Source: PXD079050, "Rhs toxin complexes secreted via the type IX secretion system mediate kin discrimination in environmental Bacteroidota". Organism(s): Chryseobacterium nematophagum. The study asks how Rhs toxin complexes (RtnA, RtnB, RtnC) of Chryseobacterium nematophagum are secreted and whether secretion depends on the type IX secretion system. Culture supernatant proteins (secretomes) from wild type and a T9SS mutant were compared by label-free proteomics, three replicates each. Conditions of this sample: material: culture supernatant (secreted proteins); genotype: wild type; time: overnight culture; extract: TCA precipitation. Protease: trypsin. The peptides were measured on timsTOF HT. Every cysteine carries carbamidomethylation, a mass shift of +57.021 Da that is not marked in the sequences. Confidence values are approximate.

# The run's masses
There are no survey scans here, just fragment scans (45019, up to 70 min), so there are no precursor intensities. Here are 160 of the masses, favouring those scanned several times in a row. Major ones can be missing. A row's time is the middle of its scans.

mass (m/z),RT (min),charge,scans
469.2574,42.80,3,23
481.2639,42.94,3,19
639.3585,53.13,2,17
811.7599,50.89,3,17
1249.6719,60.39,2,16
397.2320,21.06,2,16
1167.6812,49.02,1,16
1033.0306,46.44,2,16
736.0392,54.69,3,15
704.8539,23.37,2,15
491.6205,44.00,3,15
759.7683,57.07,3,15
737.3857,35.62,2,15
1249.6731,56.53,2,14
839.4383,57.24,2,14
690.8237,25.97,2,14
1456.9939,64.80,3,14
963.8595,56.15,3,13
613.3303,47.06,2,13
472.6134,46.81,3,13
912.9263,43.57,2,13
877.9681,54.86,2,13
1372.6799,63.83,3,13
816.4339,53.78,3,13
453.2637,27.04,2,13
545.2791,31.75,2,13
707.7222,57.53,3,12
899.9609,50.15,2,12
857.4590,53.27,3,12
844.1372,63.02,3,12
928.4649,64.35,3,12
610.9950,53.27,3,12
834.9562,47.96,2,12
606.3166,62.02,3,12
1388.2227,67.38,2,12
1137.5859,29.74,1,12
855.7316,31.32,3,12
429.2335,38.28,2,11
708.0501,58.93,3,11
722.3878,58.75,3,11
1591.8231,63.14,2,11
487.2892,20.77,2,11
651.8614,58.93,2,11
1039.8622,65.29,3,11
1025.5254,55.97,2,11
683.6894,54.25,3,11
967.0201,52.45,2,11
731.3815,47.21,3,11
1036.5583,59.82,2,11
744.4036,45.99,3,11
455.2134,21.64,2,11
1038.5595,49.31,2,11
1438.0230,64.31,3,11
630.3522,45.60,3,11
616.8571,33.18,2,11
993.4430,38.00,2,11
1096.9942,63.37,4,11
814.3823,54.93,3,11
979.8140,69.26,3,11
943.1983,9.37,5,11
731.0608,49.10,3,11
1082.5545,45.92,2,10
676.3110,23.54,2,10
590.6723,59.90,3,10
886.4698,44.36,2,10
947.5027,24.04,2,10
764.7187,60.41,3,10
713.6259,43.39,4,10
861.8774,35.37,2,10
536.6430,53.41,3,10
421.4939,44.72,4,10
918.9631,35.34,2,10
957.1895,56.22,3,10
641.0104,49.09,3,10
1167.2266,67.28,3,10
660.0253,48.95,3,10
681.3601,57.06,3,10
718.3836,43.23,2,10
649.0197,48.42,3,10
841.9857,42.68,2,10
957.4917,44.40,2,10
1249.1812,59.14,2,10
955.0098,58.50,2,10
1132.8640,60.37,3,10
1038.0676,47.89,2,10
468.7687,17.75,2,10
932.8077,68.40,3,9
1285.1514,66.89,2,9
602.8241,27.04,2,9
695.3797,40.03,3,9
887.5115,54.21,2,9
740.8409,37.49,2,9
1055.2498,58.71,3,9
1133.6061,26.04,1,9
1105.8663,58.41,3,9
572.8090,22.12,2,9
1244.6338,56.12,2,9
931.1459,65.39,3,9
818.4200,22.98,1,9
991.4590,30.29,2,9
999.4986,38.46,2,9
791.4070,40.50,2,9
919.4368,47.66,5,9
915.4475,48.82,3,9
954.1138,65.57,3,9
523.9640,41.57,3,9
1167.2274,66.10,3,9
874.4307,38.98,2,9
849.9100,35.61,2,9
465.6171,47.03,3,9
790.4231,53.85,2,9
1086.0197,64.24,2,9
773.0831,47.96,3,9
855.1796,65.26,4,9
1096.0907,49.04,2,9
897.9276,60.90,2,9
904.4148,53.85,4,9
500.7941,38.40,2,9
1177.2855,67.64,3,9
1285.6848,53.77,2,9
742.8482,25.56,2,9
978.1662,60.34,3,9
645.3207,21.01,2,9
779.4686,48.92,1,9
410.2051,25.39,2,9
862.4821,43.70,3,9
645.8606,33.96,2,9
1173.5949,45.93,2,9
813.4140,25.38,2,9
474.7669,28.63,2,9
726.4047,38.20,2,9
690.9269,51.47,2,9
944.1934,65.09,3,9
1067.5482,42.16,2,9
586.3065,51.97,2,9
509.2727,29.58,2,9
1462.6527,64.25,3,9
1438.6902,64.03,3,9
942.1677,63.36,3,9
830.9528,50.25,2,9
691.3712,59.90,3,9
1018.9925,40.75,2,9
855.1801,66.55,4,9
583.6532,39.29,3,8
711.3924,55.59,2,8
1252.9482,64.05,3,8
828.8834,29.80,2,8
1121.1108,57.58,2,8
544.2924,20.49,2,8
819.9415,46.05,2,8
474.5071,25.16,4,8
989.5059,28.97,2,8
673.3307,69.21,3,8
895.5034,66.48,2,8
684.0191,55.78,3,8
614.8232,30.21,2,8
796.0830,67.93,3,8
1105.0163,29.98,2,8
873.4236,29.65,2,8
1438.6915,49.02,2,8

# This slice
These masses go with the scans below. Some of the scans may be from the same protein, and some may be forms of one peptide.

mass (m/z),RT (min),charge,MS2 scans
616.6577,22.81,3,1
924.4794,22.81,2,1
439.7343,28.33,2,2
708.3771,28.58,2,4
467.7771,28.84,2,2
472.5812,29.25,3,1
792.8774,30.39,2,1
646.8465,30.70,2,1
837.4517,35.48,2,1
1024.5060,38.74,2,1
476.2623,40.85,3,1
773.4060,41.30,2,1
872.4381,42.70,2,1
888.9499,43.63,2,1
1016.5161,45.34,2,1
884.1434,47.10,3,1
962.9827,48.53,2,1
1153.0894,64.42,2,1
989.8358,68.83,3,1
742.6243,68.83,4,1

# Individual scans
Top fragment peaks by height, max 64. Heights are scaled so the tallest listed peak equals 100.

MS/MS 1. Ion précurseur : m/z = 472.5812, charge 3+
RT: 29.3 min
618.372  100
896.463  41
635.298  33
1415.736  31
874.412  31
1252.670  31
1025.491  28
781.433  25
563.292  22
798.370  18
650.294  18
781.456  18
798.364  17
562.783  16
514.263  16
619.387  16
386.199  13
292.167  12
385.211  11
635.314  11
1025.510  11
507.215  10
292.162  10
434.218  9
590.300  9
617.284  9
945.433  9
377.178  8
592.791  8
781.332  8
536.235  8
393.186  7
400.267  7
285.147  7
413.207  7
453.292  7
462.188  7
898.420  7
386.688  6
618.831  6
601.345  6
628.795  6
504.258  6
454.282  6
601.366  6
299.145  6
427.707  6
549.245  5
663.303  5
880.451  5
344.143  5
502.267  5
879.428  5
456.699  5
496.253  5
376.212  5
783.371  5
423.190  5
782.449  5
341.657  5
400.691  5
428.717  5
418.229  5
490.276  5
Assignment: YKVEDYFARPK (confidence 99%)
Protein: S9 family peptidase (D1632_12775, A0A3M7L6X9)
What each peak is: 292.17 is b2; 344.14 is VED internal; 400.27 is y3; 418.23 is y10^3; 453.29 is y4-H2O; 454.28 is y4-NH3; 502.27 is b4-H2O; 504.26 is y8-H2O^2; 562.78 is y9^2; 601.35 is y5-NH3; 617.28 is b5-H2O; 618.37 is y5; 635.30 is b5; 635.31 is b10^2; 781.33 is b6-NH3; 781.43 is y6; 798.36 is b6; 879.43 is y7-NH3; 896.46 is y7; 945.43 is b7; 1025.51 is y8; 1252.67 is y10; 1415.74 is parent

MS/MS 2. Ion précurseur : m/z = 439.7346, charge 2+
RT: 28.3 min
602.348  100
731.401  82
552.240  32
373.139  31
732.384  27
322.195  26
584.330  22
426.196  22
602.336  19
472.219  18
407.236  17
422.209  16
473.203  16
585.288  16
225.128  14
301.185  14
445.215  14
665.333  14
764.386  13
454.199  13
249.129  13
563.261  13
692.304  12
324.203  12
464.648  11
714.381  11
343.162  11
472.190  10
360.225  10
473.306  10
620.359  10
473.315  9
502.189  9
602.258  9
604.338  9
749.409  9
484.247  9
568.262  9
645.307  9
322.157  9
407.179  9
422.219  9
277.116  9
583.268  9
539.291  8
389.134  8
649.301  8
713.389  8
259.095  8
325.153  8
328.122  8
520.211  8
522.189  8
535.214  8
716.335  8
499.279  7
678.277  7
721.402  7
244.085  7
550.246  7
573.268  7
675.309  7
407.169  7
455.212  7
Assignment: FEENVLK (confidence 95%)
Protein: Damage-inducible protein DinB (D1632_11055, A0A3M7LDP9)
What each peak is: 277.12 is b2; 343.16 is ENV internal; 473.31 is y4; 502.19 is b4-H2O; 584.33 is y5-H2O; 602.35 is y5; 713.39 is y6-H2O; 731.40 is y6

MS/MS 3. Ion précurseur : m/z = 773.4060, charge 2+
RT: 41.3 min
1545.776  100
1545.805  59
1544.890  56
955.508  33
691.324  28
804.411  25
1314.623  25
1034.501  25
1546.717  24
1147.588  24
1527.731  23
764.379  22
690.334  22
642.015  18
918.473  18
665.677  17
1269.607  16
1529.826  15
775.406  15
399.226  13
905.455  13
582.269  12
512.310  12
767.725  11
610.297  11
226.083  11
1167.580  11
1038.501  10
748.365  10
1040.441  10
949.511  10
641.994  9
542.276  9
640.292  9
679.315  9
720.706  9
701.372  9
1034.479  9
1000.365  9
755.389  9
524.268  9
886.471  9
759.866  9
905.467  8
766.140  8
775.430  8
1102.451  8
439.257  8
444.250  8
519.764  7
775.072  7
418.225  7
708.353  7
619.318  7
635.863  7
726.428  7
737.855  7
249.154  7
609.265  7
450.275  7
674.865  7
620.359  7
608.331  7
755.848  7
Assignment: LGVELETLTDEQAK (confidence 90%)
Protein: Adenosylhomocysteinase (ahcY, A0A3M7TG64)
What each peak is: 399.23 is b4; 512.31 is b5; 691.32 is y6; 708.35 is y13-NH3^2; 804.41 is y7; 905.46 is y8; 1034.50 is y9; 1147.59 is y10; 1545.81 is parent

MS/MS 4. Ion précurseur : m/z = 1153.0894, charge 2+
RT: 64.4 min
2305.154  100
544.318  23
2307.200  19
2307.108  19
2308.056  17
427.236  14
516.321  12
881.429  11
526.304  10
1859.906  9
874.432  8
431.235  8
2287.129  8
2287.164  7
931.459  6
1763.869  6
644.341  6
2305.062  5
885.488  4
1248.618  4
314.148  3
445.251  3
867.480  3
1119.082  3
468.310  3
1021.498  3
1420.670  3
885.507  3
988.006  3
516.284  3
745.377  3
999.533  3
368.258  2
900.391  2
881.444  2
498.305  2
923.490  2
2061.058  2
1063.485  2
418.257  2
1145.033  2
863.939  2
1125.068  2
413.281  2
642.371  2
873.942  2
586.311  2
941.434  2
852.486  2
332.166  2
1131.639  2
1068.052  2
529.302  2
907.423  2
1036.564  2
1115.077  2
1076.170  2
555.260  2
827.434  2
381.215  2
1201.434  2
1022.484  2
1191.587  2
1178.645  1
Assignment: no confident match

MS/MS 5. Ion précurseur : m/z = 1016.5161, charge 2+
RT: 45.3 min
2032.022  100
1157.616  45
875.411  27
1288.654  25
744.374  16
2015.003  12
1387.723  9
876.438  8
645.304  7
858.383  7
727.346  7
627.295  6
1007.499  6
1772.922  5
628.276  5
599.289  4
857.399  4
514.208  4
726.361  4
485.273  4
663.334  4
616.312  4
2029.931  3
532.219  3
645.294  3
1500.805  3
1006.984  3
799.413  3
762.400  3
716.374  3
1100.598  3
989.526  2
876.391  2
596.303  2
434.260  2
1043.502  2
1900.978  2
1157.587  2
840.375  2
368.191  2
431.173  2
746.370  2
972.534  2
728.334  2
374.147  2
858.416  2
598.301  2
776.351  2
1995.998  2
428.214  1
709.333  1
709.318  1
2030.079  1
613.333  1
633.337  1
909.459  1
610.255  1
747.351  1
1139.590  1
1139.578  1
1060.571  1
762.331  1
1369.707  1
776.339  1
Assignment: MQNGTLVMPAINVNDSVTK (confidence 99%)
Protein: Adenosylhomocysteinase (ahcY, A0A3M7TG64)
What each peak is: 374.15 is b3; 431.17 is b4; 434.26 is y4; 514.21 is b5-H2O; 532.22 is b5; 627.30 is b6-H2O; 628.28 is b6-NH3; 645.30 is b6; 663.33 is y6; 716.37 is a7; 726.36 is b7-H2O; 727.35 is b7-NH3; 744.37 is b7; 762.40 is y7; 857.40 is b8-H2O; 858.38 is b8-NH3; 875.41 is b8; 876.44 is y8; 989.53 is y9; 1007.50 is parent-H2O^2; 1043.50 is b10; 1060.57 is y10; 1157.62 is y11; 1288.65 is y12; 1369.71 is b13; 1387.72 is y13; 1500.81 is y14; 1772.92 is y17; 1900.98 is y18; 2032.02 is parent

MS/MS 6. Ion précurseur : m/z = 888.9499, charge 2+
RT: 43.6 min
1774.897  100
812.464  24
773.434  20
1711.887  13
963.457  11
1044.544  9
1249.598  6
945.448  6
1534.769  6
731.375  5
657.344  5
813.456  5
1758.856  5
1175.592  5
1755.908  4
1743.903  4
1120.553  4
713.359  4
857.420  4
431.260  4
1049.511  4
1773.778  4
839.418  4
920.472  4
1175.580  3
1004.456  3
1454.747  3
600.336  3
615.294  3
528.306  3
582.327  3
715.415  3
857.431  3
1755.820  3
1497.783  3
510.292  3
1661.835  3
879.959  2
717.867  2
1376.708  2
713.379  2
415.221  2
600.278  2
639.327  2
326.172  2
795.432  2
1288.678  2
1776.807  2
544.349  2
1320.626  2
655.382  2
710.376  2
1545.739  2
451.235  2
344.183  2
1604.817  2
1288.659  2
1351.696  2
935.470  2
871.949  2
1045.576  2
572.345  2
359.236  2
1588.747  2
Assignment: EITLAEAEM(ox)PGLM(ox)AIR (confidence 98%)
Protein: Adenosylhomocysteinase (ahcY, A0A3M7TG64)
What each peak is: 326.17 is b3-H2O; 344.18 is b3; 359.24 is y3; 415.22 is TLAE internal; 510.29 is b5-H2O; 528.31 is b5; 639.33 is b6-H2O; 657.34 is b6; 710.38 is b7-H2O; 773.43 is y7; 839.42 is b8-H2O; 857.42 is b8; 879.96 is parent-H2O^2; 920.47 is y8; 1004.46 is b9; 1049.51 is y9; 1120.55 is y10; 1249.60 is y11; 1320.63 is y12; 1534.77 is y14

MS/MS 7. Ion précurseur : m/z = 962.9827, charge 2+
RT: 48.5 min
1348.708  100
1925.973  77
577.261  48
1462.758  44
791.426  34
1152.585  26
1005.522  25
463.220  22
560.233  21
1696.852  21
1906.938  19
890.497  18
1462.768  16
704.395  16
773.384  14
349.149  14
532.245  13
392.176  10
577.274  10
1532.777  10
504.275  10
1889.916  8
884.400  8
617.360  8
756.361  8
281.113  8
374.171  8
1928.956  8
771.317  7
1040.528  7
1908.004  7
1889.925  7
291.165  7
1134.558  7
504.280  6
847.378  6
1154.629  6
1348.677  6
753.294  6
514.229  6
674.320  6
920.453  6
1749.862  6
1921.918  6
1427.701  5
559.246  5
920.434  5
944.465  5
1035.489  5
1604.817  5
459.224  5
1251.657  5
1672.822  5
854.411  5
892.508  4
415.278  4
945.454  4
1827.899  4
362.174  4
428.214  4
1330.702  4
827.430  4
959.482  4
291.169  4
Assignment: EVYANPVFDVSSINVSGK (confidence 99%)
Protein: S9 family peptidase (D1632_12775, A0A3M7L6X9)
What each peak is: 291.17 is y3; 349.15 is YAN internal; 362.17 is VFD internal; 374.17 is b3-H2O; 392.18 is b3; 459.22 is PVFD internal; 463.22 is b4; 504.28 is y5; 559.25 is b5-H2O; 560.23 is b5-NH3; 577.26 is b5; 617.36 is y6; 674.32 is b6; 704.40 is y7; 756.36 is b7-NH3; 773.38 is b7; 791.43 is y8; 890.50 is y9; 920.45 is b8; 1005.52 is y10; 1035.49 is b9; 1134.56 is b10; 1152.59 is y11; 1251.66 is y12; 1330.70 is y13-H2O; 1348.71 is y13; 1462.76 is y14; 1696.85 is y16

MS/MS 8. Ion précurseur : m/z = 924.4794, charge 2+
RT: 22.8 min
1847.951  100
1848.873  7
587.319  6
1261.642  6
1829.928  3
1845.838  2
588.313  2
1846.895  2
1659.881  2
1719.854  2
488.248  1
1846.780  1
Assignment: STGNKVPGLYGPTADDKK (confidence 60%)
Protein: Damage-inducible protein DinB (D1632_11055, A0A3M7LDP9), if the peptide is right
What each peak is: 488.25 is b5; 587.32 is b6; 1261.64 is y12; 1659.88 is y16; 1847.95 is parent

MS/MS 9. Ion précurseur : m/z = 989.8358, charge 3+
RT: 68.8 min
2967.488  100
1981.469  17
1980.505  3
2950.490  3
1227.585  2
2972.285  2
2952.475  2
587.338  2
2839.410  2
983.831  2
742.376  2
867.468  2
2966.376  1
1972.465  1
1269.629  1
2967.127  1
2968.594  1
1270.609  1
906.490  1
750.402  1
Assignment: KPLNMILDDGGDLTNMVFDKYPELTK (confidence 60%)
Protein: Adenosylhomocysteinase (ahcY, A0A3M7TG64), if the peptide is right
What each peak is: 587.34 is y5; 742.38 is b14^2; 750.40 is y6; 983.83 is parent-H2O^3; 1269.63 is b12; 2839.41 is y25; 2967.49 is parent

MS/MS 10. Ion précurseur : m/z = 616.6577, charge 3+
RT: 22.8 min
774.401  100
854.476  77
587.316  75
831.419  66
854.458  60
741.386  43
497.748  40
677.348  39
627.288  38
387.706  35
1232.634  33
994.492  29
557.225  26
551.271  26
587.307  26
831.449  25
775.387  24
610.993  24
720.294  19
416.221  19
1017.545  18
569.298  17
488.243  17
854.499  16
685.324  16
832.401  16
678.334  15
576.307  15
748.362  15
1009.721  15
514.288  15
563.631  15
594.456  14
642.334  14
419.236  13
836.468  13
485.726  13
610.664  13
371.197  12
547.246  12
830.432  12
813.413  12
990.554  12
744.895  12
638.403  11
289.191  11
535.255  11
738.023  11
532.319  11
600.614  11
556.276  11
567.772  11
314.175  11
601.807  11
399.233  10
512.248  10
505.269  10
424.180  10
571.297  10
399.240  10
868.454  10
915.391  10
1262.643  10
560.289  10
Assignment: STGNKVPGLYGPTADDKK (confidence 99%)
Protein: Damage-inducible protein DinB (D1632_11055, A0A3M7LDP9)
What each peak is: 371.20 is b8^2; 387.71 is y7^2; 416.22 is y8^2; 488.24 is b5; 497.75 is y9^2; 505.27 is y4; 569.30 is b6-H2O; 576.31 is y5; 587.32 is b6; 677.35 is y6; 741.39 is b8; 744.90 is y14^2; 774.40 is y7; 813.41 is y8-H2O; 830.43 is y16^2; 831.42 is y8; 836.47 is b9-H2O; 854.48 is b9; 994.49 is y9; 1017.55 is b10

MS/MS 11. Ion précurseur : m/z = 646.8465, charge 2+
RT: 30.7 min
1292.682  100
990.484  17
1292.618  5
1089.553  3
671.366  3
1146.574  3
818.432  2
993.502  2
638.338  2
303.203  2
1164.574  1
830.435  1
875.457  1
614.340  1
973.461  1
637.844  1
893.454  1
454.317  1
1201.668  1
Assignment: RVVVCGFGDVGK (confidence 99%)
Protein: Adenosylhomocysteinase (ahcY, A0A3M7TG64)
What each peak is: 303.20 is y3; 454.32 is b4; 614.34 is b5; 637.84 is parent-H2O^2; 671.37 is b6; 818.43 is b7; 875.46 is b8; 973.46 is b9-NH3; 990.48 is b9; 1089.55 is b10; 1146.57 is b11; 1292.68 is parent

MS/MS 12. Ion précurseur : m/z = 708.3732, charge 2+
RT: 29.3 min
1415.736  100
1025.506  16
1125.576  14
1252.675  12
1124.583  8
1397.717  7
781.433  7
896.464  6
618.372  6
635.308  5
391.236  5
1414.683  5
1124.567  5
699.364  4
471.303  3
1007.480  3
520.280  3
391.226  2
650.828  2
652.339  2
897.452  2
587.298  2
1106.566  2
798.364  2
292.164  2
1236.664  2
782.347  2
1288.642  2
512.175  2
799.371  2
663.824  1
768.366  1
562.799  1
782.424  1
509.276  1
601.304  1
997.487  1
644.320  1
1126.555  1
The same neutral mass as scan 1, at another charge and at about the same time. The peaks in common include that scan's b2, b5, b6, y5, y6, y7, y8 and y10.
Assignment: YKVEDYFARPK (confidence 99%)
Protein: S9 family peptidase (D1632_12775, A0A3M7L6X9)
What each peak is: 292.16 is b2; 391.23 is y6^2; 391.24 is b3; 471.30 is y4; 520.28 is b4; 562.80 is y9^2; 618.37 is y5; 635.31 is b5; 699.36 is parent-H2O^2; 781.43 is y6; 798.36 is b6; 799.37 is b6 M+1; 896.46 is y7; 1007.48 is y8-H2O; 1025.51 is y8; 1106.57 is y9-H2O; 1124.57 is y9; 1252.68 is y10; 1415.74 is parent

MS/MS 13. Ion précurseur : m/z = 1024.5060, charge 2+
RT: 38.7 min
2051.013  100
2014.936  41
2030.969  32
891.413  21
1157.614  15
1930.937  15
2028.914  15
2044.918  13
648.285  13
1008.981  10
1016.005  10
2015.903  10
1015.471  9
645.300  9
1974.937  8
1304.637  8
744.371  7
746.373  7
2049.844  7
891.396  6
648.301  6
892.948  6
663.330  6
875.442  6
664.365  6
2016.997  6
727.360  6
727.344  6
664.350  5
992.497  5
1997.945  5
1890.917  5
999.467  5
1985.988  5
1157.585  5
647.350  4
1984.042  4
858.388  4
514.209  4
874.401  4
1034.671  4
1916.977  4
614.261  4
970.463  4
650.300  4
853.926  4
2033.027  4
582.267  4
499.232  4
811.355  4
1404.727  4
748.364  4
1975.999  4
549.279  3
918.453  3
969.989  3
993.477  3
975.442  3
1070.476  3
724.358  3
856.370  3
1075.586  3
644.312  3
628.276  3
Compared with scan 5, this peptide measures about 15.98 Da heavier. The peaks in common include scan 5's b6, b7, y6 and y11. Moved by the same mass: that scan's y12 to 1304.64, y18 to 1916.98.
Assignment: MQNGTLVM(ox)PAINVNDSVTK (confidence 90%)
Protein: Adenosylhomocysteinase (ahcY, A0A3M7TG64)
What each peak is: 514.21 is b5-H2O; 549.28 is y5; 628.28 is b6-NH3; 644.31 is y12-NH3^2; 645.30 is b6; 663.33 is y6; 727.34 is b7-NH3; 744.37 is b7; 891.41 is b8; 1016.01 is parent-NH3^2; 1157.61 is y11; 1304.64 is y12; 1916.98 is y18

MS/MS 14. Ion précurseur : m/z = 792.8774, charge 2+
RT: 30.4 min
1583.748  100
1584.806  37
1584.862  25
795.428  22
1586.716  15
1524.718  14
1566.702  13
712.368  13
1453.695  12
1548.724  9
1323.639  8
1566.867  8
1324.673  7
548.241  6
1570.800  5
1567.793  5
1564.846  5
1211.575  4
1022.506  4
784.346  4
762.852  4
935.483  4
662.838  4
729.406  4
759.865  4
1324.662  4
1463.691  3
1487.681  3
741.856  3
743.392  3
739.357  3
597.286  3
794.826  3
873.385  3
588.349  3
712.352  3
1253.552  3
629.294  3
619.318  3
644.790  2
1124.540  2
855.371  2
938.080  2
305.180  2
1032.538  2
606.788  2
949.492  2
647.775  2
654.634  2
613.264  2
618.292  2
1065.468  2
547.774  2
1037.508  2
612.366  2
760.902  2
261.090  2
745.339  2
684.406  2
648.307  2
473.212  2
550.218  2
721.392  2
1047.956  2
Assignment: MEISSTSHPFYTGK (confidence 90%)
Protein: Large ribosomal subunit protein bL31B (rpmE2, A0A3M7L6I4)
What each peak is: 261.09 is b2; 305.18 is y3; 548.24 is b5; 597.29 is y11-H2O^2; 662.84 is y12^2; 712.37 is y6; 784.35 is parent-NH3^2; 855.37 is b8-H2O; 873.39 is b8; 1037.51 is y9; 1124.54 is y10; 1211.58 is y11; 1324.66 is y12; 1453.70 is y13

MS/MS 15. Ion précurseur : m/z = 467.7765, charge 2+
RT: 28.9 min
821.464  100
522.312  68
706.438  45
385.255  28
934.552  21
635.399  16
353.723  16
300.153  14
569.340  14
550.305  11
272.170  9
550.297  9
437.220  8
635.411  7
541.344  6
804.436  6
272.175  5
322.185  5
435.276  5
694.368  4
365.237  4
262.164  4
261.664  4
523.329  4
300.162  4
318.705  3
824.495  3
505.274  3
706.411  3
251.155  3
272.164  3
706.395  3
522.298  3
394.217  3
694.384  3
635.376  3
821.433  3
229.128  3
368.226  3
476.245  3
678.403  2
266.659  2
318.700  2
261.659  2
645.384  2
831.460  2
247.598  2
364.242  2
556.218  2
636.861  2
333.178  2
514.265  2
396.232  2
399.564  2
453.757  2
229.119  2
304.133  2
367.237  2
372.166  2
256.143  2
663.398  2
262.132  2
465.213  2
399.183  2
Assignment: none found

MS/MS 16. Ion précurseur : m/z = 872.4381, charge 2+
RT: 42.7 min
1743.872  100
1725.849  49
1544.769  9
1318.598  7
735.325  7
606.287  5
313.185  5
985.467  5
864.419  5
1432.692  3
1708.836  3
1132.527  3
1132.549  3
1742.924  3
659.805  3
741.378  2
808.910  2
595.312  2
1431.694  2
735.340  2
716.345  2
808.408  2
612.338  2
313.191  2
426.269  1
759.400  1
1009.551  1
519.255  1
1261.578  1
Assignment: QALLGEFLHESENTR (confidence 99%)
Protein: Damage-inducible protein DinB (D1632_11055, A0A3M7LDP9)
What each peak is: 313.19 is b3; 426.27 is b4; 519.26 is y4; 595.31 is b6-NH3; 606.29 is y5; 612.34 is b6; 659.81 is y11^2; 716.35 is y12^2; 735.33 is y6; 759.40 is b7; 808.41 is y14^2; 808.91 is y14^2 M+1; 985.47 is y8; 1009.55 is b9; 1132.55 is y9; 1261.58 is y10; 1318.60 is y11; 1431.69 is y12; 1432.69 is y12 M+1; 1544.77 is y13; 1743.87 is parent

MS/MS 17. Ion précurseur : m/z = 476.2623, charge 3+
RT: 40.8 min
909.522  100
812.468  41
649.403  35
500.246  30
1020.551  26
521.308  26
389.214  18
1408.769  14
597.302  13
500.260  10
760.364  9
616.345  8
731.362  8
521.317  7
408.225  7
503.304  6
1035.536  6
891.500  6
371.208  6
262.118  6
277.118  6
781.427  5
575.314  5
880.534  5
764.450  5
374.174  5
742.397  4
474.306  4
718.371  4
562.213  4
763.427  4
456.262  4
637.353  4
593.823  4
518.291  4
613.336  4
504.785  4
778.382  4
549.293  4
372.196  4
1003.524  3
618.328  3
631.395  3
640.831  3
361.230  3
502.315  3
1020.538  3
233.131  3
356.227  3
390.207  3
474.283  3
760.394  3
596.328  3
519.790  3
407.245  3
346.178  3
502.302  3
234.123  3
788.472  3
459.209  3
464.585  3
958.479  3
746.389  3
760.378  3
Assignment: QIFEPYKINFK (confidence 99%)
Protein: S9 family peptidase (D1632_12775, A0A3M7L6X9)
What each peak is: 234.12 is NF-CO internal; 262.12 is NF internal; 277.12 is FE internal; 356.23 is KIN internal; 371.21 is b3-H2O; 372.20 is b3-NH3; 374.17 is FEP internal; 389.21 is b3; 408.23 is y3; 500.25 is b4-H2O; 502.30 is PYKI internal; 519.79 is y8^2; 521.31 is y4; 597.30 is b5-H2O; 616.35 is PYKIN internal; 640.83 is b10^2; 649.40 is y5; 760.36 is b6-H2O; 778.38 is b6; 812.47 is y6; 909.52 is y7; 1020.55 is y8-H2O

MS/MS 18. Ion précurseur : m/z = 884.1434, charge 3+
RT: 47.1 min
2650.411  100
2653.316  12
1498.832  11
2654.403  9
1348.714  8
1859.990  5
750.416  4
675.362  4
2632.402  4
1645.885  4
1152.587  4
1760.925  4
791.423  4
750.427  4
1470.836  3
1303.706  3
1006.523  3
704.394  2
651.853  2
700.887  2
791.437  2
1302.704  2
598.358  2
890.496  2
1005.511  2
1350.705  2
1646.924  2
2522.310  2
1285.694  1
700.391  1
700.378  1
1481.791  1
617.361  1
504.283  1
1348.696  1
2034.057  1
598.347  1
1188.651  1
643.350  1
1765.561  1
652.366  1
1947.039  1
Against scan 7, the neutral mass is about 725.46 Da heavier. The peaks in common include scan 7's y5, y6, y7, y8, y9, y10, y11 and y13. Shifted by that mass: that scan's b5 to 1302.70 (b11 here), b7 to 1498.83 (b13 here), b8 to 1645.89 (b14 here), b9 to 1760.93 (b15 here), b10 to 1859.99 (b16 here).
Assignment: KNEIIKEVYANPVFDVSSINVSGK (confidence 99%)
Protein: S9 family peptidase (D1632_12775, A0A3M7L6X9)
What each peak is: 504.28 is y5; 598.36 is b5; 617.36 is y6; 643.35 is b11-NH3^2; 651.85 is b11^2; 700.38 is b12^2; 704.39 is y7; 791.42 is y8; 890.50 is y9; 1005.51 is y10; 1152.59 is y11; 1188.65 is b10; 1285.69 is b11-NH3; 1302.70 is b11; 1348.71 is y13; 1470.84 is a13; 1481.79 is b13-NH3; 1498.83 is b13; 1645.89 is b14; 1760.93 is b15; 1859.99 is b16; 1947.04 is b17; 2034.06 is b18; 2522.31 is y23; 2650.41 is parent

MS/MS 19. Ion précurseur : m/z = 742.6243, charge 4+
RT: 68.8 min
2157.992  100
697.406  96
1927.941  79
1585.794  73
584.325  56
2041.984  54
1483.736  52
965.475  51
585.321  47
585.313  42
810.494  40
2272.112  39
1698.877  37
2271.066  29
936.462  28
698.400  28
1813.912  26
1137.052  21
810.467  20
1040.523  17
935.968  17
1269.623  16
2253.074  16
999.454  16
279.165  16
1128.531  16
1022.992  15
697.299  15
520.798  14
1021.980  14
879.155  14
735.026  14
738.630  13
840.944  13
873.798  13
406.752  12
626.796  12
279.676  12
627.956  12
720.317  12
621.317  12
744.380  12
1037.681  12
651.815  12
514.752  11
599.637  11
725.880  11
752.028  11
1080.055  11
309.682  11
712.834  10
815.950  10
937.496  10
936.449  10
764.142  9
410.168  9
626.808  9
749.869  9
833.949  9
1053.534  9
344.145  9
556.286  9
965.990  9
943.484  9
Assignment: KPLNMILDDGGDLTNMVFDKYPELTK (confidence 90%)
Protein: Adenosylhomocysteinase (ahcY, A0A3M7TG64)
What each peak is: 344.15 is LDD internal; 584.33 is b5; 626.80 is b12-NH3^2; 697.41 is b6; 810.49 is b7; 840.94 is y14-H2O^2; 935.97 is y16^2; 936.46 is y16^2 M+1; 1021.98 is y18^2; 1269.62 is b12; 1483.74 is b14; 1585.79 is y13; 1698.88 is y14; 1813.91 is y15; 1927.94 is y17; 2157.99 is y19; 2253.07 is y20-H2O; 2271.07 is y20

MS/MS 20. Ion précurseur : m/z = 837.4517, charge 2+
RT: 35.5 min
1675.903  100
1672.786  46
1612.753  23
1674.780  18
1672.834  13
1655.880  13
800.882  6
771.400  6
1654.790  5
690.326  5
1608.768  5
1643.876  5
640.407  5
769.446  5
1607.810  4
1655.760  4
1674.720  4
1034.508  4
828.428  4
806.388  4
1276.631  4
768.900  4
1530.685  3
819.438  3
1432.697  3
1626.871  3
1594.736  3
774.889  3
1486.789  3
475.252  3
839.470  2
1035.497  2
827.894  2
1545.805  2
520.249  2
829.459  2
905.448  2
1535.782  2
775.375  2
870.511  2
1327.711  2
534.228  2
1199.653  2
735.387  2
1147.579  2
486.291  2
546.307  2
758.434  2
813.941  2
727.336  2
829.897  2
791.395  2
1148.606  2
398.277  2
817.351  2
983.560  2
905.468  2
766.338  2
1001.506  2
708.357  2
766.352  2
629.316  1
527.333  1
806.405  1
Relative to scan 3, this peptide measures about 128.09 Da heavier. Shared peaks include that scan's y8, y9 and y10. Moved by the same mass: that scan's b5 to 640.41 (b6 here).
Assignment: KLGVELETLTDEQAK (confidence 90%)
Protein: Adenosylhomocysteinase (ahcY, A0A3M7TG64)
What each peak is: 398.28 is b4; 475.25 is y4; 640.41 is b6; 708.36 is y13-NH3^2; 769.45 is b7; 905.45 is y8; 983.56 is b9; 1034.51 is y9; 1147.58 is y10; 1199.65 is b11; 1276.63 is y11; 1432.70 is y13; 1545.81 is y14

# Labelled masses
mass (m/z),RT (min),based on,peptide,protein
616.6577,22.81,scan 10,STGNKVPGLYGPTADDKK,Damage-inducible protein DinB (A0A3M7LDP9)
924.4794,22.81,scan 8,STGNKVPGLYGPTADDKK (uncertain),"Damage-inducible protein DinB (A0A3M7LDP9), if the peptide is right"
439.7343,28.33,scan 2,FEENVLK,Damage-inducible protein DinB (A0A3M7LDP9)
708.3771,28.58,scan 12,YKVEDYFARPK,S9 family peptidase (A0A3M7L6X9)
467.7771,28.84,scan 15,unlabelled,-
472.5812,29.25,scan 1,YKVEDYFARPK,S9 family peptidase (A0A3M7L6X9)
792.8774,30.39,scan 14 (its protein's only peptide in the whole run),MEISSTSHPFYTGK,rpmE2 (rests on one peptide)
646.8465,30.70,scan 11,RVVVCGFGDVGK,ahcY
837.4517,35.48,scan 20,KLGVELETLTDEQAK,ahcY
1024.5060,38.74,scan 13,MQNGTLVM(ox)PAINVNDSVTK,ahcY
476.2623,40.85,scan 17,QIFEPYKINFK,S9 family peptidase (A0A3M7L6X9)
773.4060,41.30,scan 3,LGVELETLTDEQAK,ahcY
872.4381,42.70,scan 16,QALLGEFLHESENTR,Damage-inducible protein DinB (A0A3M7LDP9)
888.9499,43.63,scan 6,EITLAEAEM(ox)PGLM(ox)AIR,ahcY
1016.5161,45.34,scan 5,MQNGTLVMPAINVNDSVTK,ahcY
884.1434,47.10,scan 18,KNEIIKEVYANPVFDVSSINVSGK,S9 family peptidase (A0A3M7L6X9)
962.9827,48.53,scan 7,EVYANPVFDVSSINVSGK,S9 family peptidase (A0A3M7L6X9)
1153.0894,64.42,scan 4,unlabelled,-
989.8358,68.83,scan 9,KPLNMILDDGGDLTNMVFDKYPELTK (uncertain),"ahcY, if the peptide is right"
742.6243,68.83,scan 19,KPLNMILDDGGDLTNMVFDKYPELTK,ahcY

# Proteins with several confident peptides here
- Scans 1, 7, 12, 17 and 18: 4 peptides of S9 family peptidase (D1632_12775, A0A3M7L6X9). These scans cover residues 56-66, 181-191 and 290-313 of its 668 residues.
- Scans 2, 10 and 16: 3 peptides of Damage-inducible protein DinB (D1632_11055, A0A3M7LDP9). These scans cover residues 4-18, 85-91 and 148-165 of its 165 residues. Scan 8 may belong here too.
- Scans 3, 5, 6, 11, 13, 19 and 20: 6 peptides of Adenosylhomocysteinase (ahcY, A0A3M7TG64). These scans cover residues 24-39, 128-153, 173-191, 220-231 and 406-420 of its 437 residues. Scan 9 may belong here too.